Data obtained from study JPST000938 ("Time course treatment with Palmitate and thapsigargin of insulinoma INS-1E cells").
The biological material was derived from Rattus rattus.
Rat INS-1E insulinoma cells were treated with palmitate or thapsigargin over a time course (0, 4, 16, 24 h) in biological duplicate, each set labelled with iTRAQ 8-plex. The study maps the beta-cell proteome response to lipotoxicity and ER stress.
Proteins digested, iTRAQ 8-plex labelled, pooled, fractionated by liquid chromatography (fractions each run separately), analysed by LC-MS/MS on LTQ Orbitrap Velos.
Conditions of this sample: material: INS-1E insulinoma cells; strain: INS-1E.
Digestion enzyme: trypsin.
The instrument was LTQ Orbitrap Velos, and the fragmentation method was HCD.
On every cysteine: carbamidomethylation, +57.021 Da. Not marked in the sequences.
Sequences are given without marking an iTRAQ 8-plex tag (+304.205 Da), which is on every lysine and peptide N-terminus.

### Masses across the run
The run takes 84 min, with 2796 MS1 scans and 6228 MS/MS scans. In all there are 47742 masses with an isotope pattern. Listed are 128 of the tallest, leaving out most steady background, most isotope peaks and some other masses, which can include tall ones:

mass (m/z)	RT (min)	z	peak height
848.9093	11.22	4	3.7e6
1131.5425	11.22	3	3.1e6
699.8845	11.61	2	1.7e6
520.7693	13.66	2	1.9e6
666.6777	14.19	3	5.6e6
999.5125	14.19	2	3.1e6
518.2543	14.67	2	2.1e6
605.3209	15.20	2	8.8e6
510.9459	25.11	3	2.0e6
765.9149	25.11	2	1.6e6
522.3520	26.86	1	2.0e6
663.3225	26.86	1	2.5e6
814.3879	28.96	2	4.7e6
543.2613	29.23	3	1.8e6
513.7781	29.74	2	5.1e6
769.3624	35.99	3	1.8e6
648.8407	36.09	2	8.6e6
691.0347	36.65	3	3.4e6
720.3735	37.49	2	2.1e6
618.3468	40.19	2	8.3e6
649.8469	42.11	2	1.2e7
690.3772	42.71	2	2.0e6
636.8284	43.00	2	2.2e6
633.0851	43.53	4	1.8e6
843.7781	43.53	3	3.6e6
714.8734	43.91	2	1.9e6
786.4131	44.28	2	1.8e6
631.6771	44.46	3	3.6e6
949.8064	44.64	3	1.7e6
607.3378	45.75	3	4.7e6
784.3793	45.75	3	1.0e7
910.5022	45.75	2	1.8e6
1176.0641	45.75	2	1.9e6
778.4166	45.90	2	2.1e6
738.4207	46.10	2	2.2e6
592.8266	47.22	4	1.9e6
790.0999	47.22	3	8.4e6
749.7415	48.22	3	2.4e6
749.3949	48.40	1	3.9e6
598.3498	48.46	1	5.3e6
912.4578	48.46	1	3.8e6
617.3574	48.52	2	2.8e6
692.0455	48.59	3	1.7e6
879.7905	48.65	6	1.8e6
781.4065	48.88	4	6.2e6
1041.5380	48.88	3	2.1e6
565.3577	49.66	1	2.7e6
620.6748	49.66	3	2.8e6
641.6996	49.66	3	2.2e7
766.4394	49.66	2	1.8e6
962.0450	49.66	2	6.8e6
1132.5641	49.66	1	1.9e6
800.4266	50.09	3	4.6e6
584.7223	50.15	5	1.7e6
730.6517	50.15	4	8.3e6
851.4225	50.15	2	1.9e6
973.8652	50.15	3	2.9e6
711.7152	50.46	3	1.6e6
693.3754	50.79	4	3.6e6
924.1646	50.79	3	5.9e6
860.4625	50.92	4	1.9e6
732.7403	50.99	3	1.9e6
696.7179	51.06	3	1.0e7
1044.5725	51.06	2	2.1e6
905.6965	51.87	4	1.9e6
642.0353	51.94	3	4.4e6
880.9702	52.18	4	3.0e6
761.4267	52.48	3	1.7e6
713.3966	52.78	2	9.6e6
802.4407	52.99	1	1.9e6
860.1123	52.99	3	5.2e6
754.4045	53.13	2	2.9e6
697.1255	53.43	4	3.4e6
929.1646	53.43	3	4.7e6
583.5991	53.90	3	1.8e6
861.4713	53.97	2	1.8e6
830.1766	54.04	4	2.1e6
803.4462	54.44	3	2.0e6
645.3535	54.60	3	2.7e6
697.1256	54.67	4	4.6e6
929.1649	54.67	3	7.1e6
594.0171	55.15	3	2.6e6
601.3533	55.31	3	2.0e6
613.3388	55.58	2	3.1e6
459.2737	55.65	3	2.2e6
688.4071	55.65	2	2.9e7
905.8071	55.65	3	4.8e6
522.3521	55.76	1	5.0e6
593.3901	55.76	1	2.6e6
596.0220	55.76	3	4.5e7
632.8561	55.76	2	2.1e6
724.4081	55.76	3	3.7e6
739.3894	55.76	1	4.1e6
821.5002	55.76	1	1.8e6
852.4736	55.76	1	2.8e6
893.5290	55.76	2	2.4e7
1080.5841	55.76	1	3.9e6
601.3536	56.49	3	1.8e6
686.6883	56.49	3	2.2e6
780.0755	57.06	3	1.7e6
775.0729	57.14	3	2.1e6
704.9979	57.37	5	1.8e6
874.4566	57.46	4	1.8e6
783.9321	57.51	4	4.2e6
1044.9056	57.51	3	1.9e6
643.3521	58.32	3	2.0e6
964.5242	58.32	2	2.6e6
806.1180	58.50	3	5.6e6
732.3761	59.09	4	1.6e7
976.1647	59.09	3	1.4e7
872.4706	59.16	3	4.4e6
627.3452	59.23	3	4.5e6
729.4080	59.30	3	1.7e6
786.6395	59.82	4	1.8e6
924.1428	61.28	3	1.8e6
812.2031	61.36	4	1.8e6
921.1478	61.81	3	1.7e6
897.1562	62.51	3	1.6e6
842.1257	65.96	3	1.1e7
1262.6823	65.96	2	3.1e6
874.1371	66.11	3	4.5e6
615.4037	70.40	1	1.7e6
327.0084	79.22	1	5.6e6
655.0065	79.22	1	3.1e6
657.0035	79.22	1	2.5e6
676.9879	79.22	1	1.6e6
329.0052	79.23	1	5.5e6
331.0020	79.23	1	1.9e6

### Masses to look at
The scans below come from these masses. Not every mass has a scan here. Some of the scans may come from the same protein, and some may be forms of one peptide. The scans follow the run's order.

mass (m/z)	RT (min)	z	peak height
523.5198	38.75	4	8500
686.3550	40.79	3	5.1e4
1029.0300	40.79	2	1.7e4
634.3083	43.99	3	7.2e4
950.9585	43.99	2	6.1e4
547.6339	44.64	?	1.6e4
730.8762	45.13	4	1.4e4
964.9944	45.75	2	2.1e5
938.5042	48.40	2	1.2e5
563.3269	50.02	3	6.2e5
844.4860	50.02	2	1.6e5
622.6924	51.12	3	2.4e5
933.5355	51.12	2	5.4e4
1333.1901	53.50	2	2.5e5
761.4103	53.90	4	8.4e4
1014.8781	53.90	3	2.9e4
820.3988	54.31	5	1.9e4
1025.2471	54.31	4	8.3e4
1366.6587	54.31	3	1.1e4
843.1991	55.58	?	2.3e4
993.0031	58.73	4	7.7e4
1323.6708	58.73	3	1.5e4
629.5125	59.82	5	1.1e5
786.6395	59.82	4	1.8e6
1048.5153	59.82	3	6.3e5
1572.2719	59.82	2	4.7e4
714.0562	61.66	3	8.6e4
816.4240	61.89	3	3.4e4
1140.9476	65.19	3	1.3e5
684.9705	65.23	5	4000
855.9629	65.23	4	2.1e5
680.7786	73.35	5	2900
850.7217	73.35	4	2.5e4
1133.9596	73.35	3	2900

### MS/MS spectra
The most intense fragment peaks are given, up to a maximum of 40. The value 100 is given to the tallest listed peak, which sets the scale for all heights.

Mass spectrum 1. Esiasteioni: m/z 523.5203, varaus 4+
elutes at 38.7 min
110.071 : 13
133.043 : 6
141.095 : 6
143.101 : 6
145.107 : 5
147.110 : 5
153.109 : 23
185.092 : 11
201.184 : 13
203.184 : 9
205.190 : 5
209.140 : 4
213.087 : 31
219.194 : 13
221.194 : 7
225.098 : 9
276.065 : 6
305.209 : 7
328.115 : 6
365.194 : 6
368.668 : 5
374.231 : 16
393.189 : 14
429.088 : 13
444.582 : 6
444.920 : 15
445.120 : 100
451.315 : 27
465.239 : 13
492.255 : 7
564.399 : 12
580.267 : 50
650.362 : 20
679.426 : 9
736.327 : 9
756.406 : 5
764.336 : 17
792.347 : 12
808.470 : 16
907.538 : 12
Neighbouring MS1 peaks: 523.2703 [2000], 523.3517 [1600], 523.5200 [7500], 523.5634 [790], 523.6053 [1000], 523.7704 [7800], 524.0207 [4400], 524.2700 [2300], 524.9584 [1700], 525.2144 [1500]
Putative IDs:
* CDPDPASHVEDLK (99%)
Marked peaks:
- imm. H, 110.07
- imm. C(cam), 133.04
- whole tag, 305.21
- internal DPD, 328.12
- internal PASH, 393.19
- y1+, 451.32
- b1+, 465.24
- internal PASHV, 492.26
- y2+, 564.40
- b2+, 580.27
- y9++, 650.36
- y3+, 679.43
- y11++, 756.41
- b11++, 764.34
- b4+, 792.35
- y4+, 808.47
- y5+, 907.54

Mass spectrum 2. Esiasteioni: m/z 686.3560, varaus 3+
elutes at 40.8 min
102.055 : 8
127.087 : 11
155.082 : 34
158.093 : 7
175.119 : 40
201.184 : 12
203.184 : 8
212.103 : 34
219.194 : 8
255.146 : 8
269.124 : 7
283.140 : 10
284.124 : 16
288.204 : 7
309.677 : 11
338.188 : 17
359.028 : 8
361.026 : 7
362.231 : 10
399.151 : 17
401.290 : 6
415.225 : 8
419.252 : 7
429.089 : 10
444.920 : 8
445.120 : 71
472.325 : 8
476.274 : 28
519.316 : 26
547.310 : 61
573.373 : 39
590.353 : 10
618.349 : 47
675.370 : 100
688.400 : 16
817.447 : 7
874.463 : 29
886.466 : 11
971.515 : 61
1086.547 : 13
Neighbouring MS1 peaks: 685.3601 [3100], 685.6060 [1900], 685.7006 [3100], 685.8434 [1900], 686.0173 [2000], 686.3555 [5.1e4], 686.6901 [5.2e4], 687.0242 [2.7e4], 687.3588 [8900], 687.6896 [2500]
Putative IDs:
* GGGAAGPGGAEPGEDTALLR (99%)
Marked peaks:
- imm. E, 102.06
- internal GP-CO, 127.09
- internal GP, 155.08
- y1-NH3+, 158.09
- y1+, 175.12
- internal GPG, 212.10
- internal GPGG, 269.12
- internal AGPG, 283.14
- internal EPG, 284.12
- y2+, 288.20
- b1+, 362.23
- internal PGED, 399.15
- y3+, 401.29
- b2+, 419.25
- y4+, 472.33
- b3+, 476.27
- a4+, 519.32
- b4+, 547.31
- y5+, 573.37
- a5+, 590.35
- b5+, 618.35
- b6+, 675.37
- y6+, 688.40
- y7+, 817.45
- y8+, 874.46
- b9+, 886.47
- y9+, 971.52
- b11+, 1086.55

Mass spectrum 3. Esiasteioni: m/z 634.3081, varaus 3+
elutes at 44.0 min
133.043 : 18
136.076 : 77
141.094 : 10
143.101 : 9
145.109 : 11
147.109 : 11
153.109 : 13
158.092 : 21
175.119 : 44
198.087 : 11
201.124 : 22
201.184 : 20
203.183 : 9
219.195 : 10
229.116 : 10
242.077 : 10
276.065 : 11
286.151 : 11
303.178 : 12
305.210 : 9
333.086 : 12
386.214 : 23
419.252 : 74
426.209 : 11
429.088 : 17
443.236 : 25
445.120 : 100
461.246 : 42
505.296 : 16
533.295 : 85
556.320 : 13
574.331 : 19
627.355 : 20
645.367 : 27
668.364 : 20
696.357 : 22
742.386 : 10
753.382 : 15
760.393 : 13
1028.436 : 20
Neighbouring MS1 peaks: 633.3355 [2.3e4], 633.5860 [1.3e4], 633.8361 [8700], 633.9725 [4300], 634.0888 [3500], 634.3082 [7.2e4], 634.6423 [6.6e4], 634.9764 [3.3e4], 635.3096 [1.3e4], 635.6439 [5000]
Putative IDs:
* NNYGCDLDALGTGAR (99%)
Marked peaks:
- imm. C(cam), 133.04
- imm. Y, 136.08
- y1-NH3+, 158.09
- y1+, 175.12
- internal DL-CO, 201.12
- internal DL, 229.12
- internal CD, 276.07
- y3-NH3+, 286.15
- y3+, 303.18
- whole tag, 305.21
- internal GCD, 333.09
- y4-H2O+, 386.21
- b1+, 419.25
- y5-H2O+, 443.24
- y5+, 461.25
- a2+, 505.30
- b2+, 533.30
- y6-H2O+, 556.32
- y6+, 574.33
- y7-H2O+, 627.36
- y7+, 645.37
- a3+, 668.36
- b3+, 696.36
- y8-H2O+, 742.39
- b4+, 753.38
- y8+, 760.39
- b6+, 1028.44

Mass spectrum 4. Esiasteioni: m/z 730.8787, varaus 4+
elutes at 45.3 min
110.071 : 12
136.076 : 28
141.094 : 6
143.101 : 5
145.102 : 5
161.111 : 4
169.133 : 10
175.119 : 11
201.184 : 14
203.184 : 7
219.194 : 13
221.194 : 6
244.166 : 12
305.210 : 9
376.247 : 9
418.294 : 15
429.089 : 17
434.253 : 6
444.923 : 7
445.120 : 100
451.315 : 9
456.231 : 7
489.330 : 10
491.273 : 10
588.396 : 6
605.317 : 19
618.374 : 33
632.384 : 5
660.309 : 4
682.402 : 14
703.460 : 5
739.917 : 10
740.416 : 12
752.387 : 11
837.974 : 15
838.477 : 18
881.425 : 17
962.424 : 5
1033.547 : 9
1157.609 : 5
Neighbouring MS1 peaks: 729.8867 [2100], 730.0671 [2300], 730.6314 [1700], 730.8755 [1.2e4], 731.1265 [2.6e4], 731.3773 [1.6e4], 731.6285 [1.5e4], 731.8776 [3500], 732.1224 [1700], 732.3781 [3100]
Putative IDs:
* ADNFEYSDPVDGSISKNQGLR (90%)
Marked peaks:
- imm. Y, 136.08
- y1+, 175.12
- whole tag, 305.21
- b1+, 376.25
- b2+, 491.27
- b3+, 605.32
- y10++, 682.40
- y11++, 739.92
- y11++ M+1, 740.42
- b4+, 752.39
- y13++, 837.97
- y13++ M+1, 838.48
- b5+, 881.43

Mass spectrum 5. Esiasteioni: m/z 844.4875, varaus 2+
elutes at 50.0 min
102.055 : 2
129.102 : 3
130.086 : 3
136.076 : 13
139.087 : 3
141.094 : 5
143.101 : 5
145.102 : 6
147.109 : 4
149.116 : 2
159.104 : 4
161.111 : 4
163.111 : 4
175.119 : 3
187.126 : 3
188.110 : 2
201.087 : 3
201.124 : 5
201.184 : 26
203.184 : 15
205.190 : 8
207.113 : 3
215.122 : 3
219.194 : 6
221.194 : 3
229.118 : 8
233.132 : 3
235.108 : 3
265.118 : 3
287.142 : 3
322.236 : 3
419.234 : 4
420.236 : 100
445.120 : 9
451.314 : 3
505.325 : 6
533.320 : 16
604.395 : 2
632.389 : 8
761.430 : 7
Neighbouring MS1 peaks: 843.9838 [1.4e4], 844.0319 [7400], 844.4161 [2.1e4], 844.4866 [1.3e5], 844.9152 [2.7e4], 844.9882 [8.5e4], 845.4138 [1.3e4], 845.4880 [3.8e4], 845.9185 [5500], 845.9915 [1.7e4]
Putative IDs:
* DIVEYAELK (99%)
Marked peaks:
- imm. E, 102.06
- imm. Y, 136.08
- internal AE, 201.09
- internal VE-CO, 201.12
- internal YA-CO, 207.11
- internal VE, 229.12
- internal YA, 235.11
- b1+, 420.24
- y1+, 451.31
- a2+, 505.33
- b2+, 533.32
- a3+, 604.40
- b3+, 632.39
- b4+, 761.43

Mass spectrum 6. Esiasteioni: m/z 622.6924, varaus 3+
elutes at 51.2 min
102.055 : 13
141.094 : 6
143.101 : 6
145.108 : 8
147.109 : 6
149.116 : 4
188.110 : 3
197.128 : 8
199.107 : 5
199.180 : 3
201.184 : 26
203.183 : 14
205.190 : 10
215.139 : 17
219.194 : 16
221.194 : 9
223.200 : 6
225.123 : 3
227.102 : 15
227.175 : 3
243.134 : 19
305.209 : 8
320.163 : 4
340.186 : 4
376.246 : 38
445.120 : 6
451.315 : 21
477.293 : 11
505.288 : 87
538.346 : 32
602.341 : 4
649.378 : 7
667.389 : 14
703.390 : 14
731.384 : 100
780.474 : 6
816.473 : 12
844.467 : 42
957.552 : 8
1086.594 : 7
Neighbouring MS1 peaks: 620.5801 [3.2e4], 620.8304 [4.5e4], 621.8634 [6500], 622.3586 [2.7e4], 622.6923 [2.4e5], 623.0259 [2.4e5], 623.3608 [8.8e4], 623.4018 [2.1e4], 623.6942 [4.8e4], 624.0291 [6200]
Putative IDs:
* AEPEILELESK (99%)
Marked peaks:
- imm. E, 102.06
- internal EP-CO, 199.11
- internal IL-CO, 199.18
- internal EI-CO, 215.14
- internal EI-H2O, 225.12
- internal EP, 227.10
- internal IL, 227.18
- internal EI, 243.13
- whole tag, 305.21
- internal PEI, 340.19
- b1+, 376.25
- y1+, 451.32
- a2+, 477.29
- b2+, 505.29
- y2+, 538.35
- b3+, 602.34
- y3-H2O+, 649.38
- y3+, 667.39
- a4+, 703.39
- b4+, 731.38
- y4+, 780.47
- a5+, 816.47
- b5+, 844.47
- b6+, 957.55
- b7+, 1086.59

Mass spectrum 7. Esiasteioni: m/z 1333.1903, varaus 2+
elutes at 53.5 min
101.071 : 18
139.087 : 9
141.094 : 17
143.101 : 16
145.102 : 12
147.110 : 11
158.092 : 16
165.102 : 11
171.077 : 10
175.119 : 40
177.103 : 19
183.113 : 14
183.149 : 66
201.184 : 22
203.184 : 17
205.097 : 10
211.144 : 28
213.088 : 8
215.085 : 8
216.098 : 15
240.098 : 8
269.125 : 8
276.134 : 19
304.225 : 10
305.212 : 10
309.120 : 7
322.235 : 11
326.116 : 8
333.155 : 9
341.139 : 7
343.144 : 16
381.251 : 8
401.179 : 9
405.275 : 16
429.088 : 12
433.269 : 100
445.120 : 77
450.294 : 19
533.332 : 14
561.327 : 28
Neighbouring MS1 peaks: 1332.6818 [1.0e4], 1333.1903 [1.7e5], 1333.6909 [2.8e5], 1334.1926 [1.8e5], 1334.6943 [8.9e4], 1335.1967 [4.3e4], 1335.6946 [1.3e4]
Putative IDs:
* QQVTSLETNDPILGFQATNER (60%)
* other (40%)
Marked peaks:
- imm. Q, 101.07
- y1-NH3+, 158.09
- y1+, 175.12
- whole tag, 305.21
- internal GFQ, 333.16
- internal PILG, 381.25
- y3-NH3+, 401.18
- a1+, 405.28
- b1+, 433.27
- a2+, 533.33
- b2+, 561.33

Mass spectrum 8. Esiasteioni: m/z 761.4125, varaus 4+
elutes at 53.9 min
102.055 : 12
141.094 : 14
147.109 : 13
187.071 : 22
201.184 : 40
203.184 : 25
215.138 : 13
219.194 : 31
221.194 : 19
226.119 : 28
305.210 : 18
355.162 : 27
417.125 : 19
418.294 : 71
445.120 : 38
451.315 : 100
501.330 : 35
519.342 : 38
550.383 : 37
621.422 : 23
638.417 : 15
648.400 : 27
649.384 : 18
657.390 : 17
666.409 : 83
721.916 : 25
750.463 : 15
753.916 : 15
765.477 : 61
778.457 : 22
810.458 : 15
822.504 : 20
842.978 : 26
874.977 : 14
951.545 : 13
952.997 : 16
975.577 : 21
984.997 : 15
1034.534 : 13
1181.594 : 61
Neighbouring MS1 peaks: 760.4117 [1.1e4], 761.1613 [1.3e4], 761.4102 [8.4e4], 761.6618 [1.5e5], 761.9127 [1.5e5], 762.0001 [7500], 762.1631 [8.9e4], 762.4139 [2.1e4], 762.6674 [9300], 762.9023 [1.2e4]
Putative IDs:
* LTFVGEDDIEIEM(ox)RVPQEAVK (99%)
Marked peaks:
- imm. E, 102.06
- internal GE, 187.07
- internal PQ, 226.12
- whole tag, 305.21
- internal PQE, 355.16
- internal GEDD, 417.13
- b1+, 418.29
- y1+, 451.32
- b2-H2O+, 501.33
- b2+, 519.34
- y2+, 550.38
- y3+, 621.42
- a3+, 638.42
- b3-H2O+, 648.40
- b3+, 666.41
- y10-CH4SO++, 721.92
- y4+, 750.46
- y10++, 753.92
- b4+, 765.48
- y11-CH4SO++, 778.46
- y11++, 810.46
- b5+, 822.50
- y12-CH4SO++, 842.98
- y12++, 874.98
- b6+, 951.55
- y6+, 975.58
- b14++, 985.00
- b15++, 1034.53
- b8+, 1181.59

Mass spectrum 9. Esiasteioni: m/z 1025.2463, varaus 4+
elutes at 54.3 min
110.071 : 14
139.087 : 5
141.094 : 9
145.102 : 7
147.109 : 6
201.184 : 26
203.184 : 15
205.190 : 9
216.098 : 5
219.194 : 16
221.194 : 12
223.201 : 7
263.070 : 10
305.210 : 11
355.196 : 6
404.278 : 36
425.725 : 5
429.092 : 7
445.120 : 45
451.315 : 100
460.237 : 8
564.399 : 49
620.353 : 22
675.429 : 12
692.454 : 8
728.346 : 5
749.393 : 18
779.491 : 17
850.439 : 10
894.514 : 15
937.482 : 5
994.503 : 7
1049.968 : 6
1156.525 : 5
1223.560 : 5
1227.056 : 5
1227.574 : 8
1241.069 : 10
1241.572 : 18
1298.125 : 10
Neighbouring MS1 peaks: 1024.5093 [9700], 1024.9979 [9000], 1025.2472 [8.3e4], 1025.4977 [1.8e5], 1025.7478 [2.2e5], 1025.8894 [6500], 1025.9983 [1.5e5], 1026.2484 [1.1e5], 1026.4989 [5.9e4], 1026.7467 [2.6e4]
Putative IDs:
* VTDETSGCSLTCAQFHPDGLIFGTGTM(ox)DSQIK (90%)
Marked peaks:
- imm. H, 110.07
- internal SQ, 216.10
- internal M(ox)D, 263.07
- whole tag, 305.21
- b1+, 404.28
- y1+, 451.32
- y2+, 564.40
- b3+, 620.35
- y3-NH3+, 675.43
- y3+, 692.45
- b4+, 749.39
- y4+, 779.49
- b5+, 850.44
- y5+, 894.51
- b6+, 937.48
- b7+, 994.50
- b16++, 1049.97
- b9-H2O+, 1223.56
- b20++, 1241.07
- b9+, 1241.57

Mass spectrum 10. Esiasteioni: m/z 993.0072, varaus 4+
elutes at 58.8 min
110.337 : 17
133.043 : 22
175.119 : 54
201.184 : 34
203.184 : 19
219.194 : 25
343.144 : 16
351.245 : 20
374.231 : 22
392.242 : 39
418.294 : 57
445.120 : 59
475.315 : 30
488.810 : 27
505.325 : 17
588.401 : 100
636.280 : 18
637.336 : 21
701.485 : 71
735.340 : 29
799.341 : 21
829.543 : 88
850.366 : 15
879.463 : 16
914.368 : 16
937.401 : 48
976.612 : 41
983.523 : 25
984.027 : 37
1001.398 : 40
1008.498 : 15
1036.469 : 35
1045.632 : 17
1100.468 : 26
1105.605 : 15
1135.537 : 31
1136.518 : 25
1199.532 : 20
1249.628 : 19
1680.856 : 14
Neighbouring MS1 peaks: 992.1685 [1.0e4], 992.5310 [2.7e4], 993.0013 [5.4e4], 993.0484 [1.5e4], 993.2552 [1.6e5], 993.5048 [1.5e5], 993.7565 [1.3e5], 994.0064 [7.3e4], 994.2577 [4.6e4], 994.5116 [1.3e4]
Putative IDs:
* IGLIQFCLSAPKTDM(ox)DNQIVVSDYAQM(ox)DR (90%)
Marked peaks:
- imm. C(cam), 133.04
- y1+, 175.12
- b1+, 418.29
- b2+, 475.32
- b3+, 588.40
- y5+, 636.28
- b4+, 701.49
- y6-CH4SO+, 735.34
- y6+, 799.34
- b5+, 829.54
- y7-CH4SO+, 850.37
- y7+, 914.37
- y8-CH4SO+, 937.40
- b6+, 976.61
- y8+, 1001.40
- internal PKTDM(ox)D, 1008.50
- y9-CH4SO+, 1036.47
- y9+, 1100.47
- y10-CH4SO+, 1135.54
- y10+, 1199.53

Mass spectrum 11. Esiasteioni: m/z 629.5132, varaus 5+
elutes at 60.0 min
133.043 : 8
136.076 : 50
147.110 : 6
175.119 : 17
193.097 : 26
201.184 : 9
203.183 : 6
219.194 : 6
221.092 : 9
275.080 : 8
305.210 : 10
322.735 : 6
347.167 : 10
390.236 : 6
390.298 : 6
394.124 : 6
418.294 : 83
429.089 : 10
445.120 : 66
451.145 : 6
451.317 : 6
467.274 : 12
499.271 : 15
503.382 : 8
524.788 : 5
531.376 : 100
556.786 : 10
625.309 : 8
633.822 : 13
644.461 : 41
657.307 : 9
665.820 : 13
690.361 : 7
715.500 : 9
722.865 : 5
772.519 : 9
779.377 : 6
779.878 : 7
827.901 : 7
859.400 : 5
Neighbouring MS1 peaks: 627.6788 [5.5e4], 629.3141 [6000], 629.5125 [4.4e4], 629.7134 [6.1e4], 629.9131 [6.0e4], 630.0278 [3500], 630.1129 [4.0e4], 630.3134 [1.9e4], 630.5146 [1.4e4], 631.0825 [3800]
Putative IDs:
* LLLAGYDDFNCNIW(diox)DAM(ox)KGDR (90%)
Marked peaks:
- imm. C(cam), 133.04
- imm. Y, 136.08
- y1+, 175.12
- internal GY-CO, 193.10
- internal GY, 221.09
- internal NC, 275.08
- whole tag, 305.21
- y3+, 347.17
- y4++, 390.24
- a1+, 390.30
- internal YDD, 394.12
- b1+, 418.29
- internal GYDD, 451.15
- y6-CH4SO++, 467.27
- y6++, 499.27
- a2+, 503.38
- y7-CH4SO++, 524.79
- b2+, 531.38
- y7++, 556.79
- y8-CH4SO++, 633.82
- b3+, 644.46
- y8-NH3++, 657.31
- y8++, 665.82
- b4+, 715.50
- b5+, 772.52
- y10++, 779.38
- y10++ M+1, 779.88
- y11++, 859.40

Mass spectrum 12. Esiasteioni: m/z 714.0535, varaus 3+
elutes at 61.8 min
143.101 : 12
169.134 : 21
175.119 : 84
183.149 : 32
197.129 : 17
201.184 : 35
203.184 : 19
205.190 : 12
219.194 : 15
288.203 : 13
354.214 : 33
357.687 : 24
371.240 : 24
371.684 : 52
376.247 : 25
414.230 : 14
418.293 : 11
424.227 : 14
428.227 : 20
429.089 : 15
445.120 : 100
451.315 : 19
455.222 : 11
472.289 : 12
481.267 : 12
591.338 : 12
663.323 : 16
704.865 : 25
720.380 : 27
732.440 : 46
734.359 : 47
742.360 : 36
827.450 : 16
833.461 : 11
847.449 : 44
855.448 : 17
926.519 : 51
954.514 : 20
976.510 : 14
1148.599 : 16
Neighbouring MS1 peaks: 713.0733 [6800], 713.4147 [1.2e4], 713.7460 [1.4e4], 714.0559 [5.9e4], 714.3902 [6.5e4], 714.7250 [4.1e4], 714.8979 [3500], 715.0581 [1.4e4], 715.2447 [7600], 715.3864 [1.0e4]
Putative IDs:
* ASQELVPIEDFITPVR + a sodium ion in place of a proton (+21.982 Da) (site open) (90%)
Marked peaks:
- y1+, 175.12
- y3-NH3+, 354.21
- y3+, 371.24
- b1+, 376.25
- y7++, 424.23
- y4+, 472.29
- b3+, 591.34
- y6+, 732.44
- b4+, 742.36
- a5+, 827.45
- y7+, 847.45
- b5+, 855.45
- a6+, 926.52
- b6+, 954.51
- y8+, 976.51

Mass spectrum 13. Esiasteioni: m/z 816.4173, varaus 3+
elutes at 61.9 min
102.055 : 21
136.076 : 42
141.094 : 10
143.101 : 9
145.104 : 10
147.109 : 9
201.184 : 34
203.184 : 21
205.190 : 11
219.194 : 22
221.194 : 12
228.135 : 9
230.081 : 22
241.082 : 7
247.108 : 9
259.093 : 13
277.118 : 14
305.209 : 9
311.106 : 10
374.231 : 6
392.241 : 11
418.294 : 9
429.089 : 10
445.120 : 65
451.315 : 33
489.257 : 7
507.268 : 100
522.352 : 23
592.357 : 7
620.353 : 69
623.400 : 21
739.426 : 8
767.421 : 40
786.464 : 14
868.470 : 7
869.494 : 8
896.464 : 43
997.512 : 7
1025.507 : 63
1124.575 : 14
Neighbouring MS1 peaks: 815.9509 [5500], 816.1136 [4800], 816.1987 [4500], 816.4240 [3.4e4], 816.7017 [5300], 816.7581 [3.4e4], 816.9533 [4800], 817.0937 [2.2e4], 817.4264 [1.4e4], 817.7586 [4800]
Putative IDs:
* SDIFEEVLNYM(ox)YTAK (90%)
Marked peaks:
- imm. E, 102.06
- imm. Y, 136.08
- internal LN, 228.14
- internal EE-H2O, 241.08
- internal EE, 259.09
- internal FE, 277.12
- whole tag, 305.21
- internal YM(ox), 311.11
- b1+, 392.24
- y1+, 451.32
- b2-H2O+, 489.26
- b2+, 507.27
- y2+, 522.35
- a3+, 592.36
- b3+, 620.35
- y3+, 623.40
- a4+, 739.43
- b4+, 767.42
- y4+, 786.46
- a5+, 868.47
- y5-CH4SO+, 869.49
- b5+, 896.46
- a6+, 997.51
- b6+, 1025.51
- b7+, 1124.58

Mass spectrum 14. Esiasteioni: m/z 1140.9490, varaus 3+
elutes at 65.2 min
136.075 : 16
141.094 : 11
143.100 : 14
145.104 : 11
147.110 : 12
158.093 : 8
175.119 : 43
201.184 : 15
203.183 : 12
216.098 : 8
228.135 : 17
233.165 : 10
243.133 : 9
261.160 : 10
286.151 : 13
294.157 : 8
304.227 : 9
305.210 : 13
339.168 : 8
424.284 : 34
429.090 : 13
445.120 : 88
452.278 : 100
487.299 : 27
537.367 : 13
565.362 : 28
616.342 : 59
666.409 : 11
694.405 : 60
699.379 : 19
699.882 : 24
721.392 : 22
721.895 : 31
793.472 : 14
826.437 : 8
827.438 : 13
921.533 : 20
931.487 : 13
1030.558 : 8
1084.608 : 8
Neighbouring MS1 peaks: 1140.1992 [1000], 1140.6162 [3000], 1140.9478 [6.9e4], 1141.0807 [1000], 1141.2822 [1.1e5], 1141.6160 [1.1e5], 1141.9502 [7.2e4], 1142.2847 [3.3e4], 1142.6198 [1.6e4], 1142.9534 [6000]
Putative IDs:
* FLEVQYLTGGLIEPDTPGRVSLDEALQR (90%)
Marked peaks:
- imm. Y, 136.08
- y1-NH3+, 158.09
- y1+, 175.12
- internal TGG, 216.10
- internal VQ, 228.14
- internal LE, 243.13
- y2-NH3+, 286.15
- whole tag, 305.21
- a1+, 424.28
- b1+, 452.28
- y4+, 487.30
- a2+, 537.37
- b2+, 565.36
- y5+, 616.34
- a3+, 666.41
- b3+, 694.41
- y13++, 721.39
- y13++ M+1, 721.90
- b4+, 793.47
- y7-H2O+, 826.44
- y15++, 827.44
- b5+, 921.53
- y8+, 931.49
- y9+, 1030.56
- b6+, 1084.61

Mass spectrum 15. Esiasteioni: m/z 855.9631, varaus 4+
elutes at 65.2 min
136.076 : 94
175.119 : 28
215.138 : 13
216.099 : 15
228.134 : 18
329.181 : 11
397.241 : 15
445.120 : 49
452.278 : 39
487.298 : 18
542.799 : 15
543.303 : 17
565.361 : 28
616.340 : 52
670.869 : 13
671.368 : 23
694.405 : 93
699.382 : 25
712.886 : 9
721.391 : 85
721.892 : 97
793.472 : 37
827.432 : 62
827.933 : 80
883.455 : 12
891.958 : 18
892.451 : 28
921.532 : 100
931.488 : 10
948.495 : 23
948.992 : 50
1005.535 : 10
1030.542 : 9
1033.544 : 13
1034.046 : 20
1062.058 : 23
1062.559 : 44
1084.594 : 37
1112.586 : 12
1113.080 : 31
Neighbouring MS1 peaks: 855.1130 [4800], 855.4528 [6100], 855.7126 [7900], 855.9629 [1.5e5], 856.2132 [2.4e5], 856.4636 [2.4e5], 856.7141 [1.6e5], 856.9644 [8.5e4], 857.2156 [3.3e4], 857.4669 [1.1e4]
The same neutral mass as scan 14, at another charge and at about the same time. Recurring here: that scan's b6+, y1+, y4+, y5+, y8+, y9+, y13++ and y15++.
Putative IDs:
* FLEVQYLTGGLIEPDTPGRVSLDEALQR (99%)
Marked peaks:
- imm. Y, 136.08
- y1+, 175.12
- internal LT, 215.14
- internal TGG, 216.10
- internal VQ, 228.13
- internal LTGG, 329.18
- b1+, 452.28
- y4+, 487.30
- b2+, 565.36
- y5+, 616.34
- y12++, 670.87
- b3+, 694.41
- y13-NH3++, 712.89
- y13++, 721.39
- y13++ M+1, 721.89
- b4+, 793.47
- y15++, 827.43
- y15++ M+1, 827.93
- y16++, 891.96
- y16++ M+1, 892.45
- b5+, 921.53
- y8+, 931.49
- y17++, 948.50
- y17++ M+1, 948.99
- y9+, 1030.54
- y19++, 1033.54
- y19++ M+1, 1034.05
- y20++, 1062.06
- y20++ M+1, 1062.56
- b6+, 1084.59
- y21++, 1112.59

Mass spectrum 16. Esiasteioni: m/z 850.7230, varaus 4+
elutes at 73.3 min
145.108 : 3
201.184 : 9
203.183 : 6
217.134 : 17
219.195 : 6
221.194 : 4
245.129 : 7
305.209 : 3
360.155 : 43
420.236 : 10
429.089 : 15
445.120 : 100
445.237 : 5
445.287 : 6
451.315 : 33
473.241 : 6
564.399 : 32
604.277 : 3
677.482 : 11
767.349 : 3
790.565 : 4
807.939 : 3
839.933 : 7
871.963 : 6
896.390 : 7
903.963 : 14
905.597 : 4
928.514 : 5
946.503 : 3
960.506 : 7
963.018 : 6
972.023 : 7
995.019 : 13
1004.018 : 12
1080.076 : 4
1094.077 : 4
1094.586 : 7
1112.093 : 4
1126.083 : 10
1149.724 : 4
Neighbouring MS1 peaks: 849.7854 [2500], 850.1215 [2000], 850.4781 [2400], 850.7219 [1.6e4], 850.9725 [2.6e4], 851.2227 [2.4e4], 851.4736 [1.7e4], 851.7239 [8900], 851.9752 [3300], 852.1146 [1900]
Putative IDs:
* DM(ox)AEEVAITRIEQLSPFPFDLLLK (99%)
Marked peaks:
- whole tag, 305.21
- internal PFD, 360.16
- b1+, 420.24
- internal LSPF, 445.24
- y1+, 451.32
- internal PFDL, 473.24
- y2+, 564.40
- internal PFPFD, 604.28
- y3+, 677.48
- b4+, 767.35
- y4+, 790.57
- b12++, 839.93
- b5+, 896.39
- b13++, 903.96
- y5+, 905.60
- b14++, 960.51
- b15-H2O++, 995.02
- b15++, 1004.02
- b17++, 1126.08
- y7+, 1149.72

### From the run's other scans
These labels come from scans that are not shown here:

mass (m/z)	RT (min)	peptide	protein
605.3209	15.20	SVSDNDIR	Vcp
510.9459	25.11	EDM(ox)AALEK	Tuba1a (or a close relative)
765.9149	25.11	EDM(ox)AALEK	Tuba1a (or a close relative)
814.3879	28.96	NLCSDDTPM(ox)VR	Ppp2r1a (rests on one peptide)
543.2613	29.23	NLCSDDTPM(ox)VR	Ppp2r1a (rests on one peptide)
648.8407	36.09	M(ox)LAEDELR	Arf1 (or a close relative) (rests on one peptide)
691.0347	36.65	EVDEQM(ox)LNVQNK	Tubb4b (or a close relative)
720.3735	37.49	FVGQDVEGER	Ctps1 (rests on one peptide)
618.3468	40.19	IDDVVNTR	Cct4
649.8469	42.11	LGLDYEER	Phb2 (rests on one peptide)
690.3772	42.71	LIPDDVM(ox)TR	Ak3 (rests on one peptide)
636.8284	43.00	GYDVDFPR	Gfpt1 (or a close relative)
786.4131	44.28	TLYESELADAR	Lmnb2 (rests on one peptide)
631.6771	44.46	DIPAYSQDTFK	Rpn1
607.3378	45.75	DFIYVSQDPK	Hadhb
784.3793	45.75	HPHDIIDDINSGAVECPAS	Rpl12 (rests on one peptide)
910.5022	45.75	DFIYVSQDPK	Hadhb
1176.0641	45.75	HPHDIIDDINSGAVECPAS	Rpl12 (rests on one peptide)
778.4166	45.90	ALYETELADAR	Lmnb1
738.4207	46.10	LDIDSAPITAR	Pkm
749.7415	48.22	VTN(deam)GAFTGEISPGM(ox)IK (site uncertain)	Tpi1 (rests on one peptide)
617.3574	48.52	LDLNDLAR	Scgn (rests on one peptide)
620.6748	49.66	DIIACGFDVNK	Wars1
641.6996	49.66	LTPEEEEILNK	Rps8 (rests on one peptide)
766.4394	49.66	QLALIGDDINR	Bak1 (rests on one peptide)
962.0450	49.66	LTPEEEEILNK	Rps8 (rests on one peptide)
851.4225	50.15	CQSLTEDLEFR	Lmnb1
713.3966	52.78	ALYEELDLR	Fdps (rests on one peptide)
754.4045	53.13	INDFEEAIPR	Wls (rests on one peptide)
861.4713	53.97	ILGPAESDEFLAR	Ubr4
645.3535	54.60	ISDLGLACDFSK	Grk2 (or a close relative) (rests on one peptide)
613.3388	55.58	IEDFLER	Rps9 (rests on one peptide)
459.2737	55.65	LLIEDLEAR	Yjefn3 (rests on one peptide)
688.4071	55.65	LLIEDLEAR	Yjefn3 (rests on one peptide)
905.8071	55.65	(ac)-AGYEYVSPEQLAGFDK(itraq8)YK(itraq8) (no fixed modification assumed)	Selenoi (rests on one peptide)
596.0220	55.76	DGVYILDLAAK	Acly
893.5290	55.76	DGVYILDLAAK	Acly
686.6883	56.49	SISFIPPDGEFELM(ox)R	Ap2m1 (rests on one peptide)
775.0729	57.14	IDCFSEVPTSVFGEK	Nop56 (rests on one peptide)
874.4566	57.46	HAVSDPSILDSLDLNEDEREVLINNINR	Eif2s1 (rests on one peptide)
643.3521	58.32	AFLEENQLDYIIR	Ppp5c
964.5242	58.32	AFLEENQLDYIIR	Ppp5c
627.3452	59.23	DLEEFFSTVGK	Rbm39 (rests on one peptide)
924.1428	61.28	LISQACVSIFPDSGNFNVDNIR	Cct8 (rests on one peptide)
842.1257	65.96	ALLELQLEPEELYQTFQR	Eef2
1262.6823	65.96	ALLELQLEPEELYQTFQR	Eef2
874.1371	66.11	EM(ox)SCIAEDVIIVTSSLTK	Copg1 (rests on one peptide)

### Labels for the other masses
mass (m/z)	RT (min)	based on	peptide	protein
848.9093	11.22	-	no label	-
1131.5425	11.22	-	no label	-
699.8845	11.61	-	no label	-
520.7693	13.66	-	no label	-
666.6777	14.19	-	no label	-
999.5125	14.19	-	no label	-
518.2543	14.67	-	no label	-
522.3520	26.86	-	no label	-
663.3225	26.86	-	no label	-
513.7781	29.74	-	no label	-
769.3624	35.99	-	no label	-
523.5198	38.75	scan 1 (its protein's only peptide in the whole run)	CDPDPASHVEDLK	Nsl1 (rests on one peptide)
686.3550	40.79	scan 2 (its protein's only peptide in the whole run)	GGGAAGPGGAEPGEDTALLR	Kmt2b (rests on one peptide)
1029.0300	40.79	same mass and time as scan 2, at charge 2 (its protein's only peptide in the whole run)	GGGAAGPGGAEPGEDTALLR	Kmt2b (rests on one peptide)
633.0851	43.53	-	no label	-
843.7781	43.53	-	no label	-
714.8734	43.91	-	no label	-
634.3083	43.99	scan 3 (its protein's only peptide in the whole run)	NNYGCDLDALGTGAR	Neurl4 (rests on one peptide)
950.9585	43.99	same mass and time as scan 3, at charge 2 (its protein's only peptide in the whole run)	NNYGCDLDALGTGAR	Neurl4 (rests on one peptide)
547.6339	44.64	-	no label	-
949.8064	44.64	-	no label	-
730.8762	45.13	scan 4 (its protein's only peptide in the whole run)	ADNFEYSDPVDGSISKNQGLR	Pgm1 (rests on one peptide)
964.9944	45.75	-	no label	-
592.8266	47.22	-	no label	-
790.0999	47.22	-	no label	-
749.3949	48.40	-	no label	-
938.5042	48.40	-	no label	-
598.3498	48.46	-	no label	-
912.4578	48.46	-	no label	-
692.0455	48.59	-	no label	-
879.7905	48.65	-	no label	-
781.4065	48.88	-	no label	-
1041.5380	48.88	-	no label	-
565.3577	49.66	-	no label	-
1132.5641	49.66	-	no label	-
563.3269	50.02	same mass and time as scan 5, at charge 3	DIVEYAELK	Cyfip1
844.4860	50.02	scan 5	DIVEYAELK	Cyfip1
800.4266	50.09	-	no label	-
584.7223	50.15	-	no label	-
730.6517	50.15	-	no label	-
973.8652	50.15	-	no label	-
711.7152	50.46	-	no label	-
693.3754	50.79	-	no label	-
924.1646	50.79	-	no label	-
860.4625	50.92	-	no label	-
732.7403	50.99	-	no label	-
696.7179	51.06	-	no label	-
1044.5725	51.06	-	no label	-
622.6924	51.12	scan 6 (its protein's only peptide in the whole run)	AEPEILELESK	Akap12 (rests on one peptide)
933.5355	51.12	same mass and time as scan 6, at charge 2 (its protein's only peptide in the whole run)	AEPEILELESK	Akap12 (rests on one peptide)
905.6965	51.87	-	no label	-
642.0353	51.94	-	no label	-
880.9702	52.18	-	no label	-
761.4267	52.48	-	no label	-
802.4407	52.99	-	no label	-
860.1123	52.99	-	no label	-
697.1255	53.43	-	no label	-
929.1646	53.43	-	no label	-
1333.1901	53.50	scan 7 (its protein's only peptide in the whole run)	QQVTSLETNDPILGFQATNER (uncertain)	Nudcd1, if the peptide is right (rests on one peptide)
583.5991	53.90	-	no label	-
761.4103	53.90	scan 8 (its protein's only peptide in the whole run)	LTFVGEDDIEIEM(ox)RVPQEAVK	Tdrkh (rests on one peptide)
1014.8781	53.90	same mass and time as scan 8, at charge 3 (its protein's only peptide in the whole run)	LTFVGEDDIEIEM(ox)RVPQEAVK	Tdrkh (rests on one peptide)
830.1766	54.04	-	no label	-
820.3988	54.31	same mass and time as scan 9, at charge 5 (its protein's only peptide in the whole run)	VTDETSGCSLTCAQFHPDGLIFGTGTM(ox)DSQIK	Prpf19 (rests on one peptide)
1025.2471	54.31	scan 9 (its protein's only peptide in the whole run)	VTDETSGCSLTCAQFHPDGLIFGTGTM(ox)DSQIK	Prpf19 (rests on one peptide)
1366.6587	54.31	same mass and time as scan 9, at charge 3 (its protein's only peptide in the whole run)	VTDETSGCSLTCAQFHPDGLIFGTGTM(ox)DSQIK	Prpf19 (rests on one peptide)
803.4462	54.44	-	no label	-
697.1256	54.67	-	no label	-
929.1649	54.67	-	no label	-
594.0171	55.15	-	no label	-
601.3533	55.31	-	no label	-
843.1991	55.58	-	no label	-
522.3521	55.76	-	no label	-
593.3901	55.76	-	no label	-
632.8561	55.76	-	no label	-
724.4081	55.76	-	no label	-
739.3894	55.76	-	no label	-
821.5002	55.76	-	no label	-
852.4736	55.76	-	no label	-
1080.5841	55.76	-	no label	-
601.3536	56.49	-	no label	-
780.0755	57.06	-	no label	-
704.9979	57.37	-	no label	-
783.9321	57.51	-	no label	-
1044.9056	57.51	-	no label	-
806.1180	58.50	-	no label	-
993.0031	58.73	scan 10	IGLIQFCLSAPKTDM(ox)DNQIVVSDYAQM(ox)DR	Cct4
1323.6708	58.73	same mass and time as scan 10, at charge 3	IGLIQFCLSAPKTDM(ox)DNQIVVSDYAQM(ox)DR	Cct4
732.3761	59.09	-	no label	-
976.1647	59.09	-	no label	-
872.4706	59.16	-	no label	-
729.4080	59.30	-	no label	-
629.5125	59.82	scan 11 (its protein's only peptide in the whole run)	LLLAGYDDFNCNIW(diox)DAM(ox)KGDR	Gnb2 (rests on one peptide)
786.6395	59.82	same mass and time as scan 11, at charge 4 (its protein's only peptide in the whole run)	LLLAGYDDFNCNIW(diox)DAM(ox)KGDR	Gnb2 (rests on one peptide)
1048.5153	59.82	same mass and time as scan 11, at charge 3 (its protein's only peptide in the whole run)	LLLAGYDDFNCNIW(diox)DAM(ox)KGDR	Gnb2 (rests on one peptide)
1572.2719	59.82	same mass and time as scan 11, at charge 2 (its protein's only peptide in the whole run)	LLLAGYDDFNCNIW(diox)DAM(ox)KGDR	Gnb2 (rests on one peptide)
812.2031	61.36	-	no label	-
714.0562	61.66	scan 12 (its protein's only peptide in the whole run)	ASQELVPIEDFITPVR and a sodium ion in place of a proton (+21.982 Da), position not fixed by the fragments	Mrpl40 (rests on one peptide)
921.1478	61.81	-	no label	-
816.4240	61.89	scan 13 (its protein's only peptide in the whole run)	SDIFEEVLNYM(ox)YTAK	Zbtb14 (rests on one peptide)
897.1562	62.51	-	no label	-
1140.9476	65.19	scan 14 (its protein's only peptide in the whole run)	FLEVQYLTGGLIEPDTPGRVSLDEALQR	Plec (rests on one peptide)
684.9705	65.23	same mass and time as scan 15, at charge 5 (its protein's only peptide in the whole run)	FLEVQYLTGGLIEPDTPGRVSLDEALQR	Plec (rests on one peptide)
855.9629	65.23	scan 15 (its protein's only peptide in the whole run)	FLEVQYLTGGLIEPDTPGRVSLDEALQR	Plec (rests on one peptide)
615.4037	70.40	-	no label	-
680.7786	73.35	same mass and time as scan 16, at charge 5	DM(ox)AEEVAITRIEQLSPFPFDLLLK	Ogdh
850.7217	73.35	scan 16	DM(ox)AEEVAITRIEQLSPFPFDLLLK	Ogdh
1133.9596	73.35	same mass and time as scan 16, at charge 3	DM(ox)AEEVAITRIEQLSPFPFDLLLK	Ogdh
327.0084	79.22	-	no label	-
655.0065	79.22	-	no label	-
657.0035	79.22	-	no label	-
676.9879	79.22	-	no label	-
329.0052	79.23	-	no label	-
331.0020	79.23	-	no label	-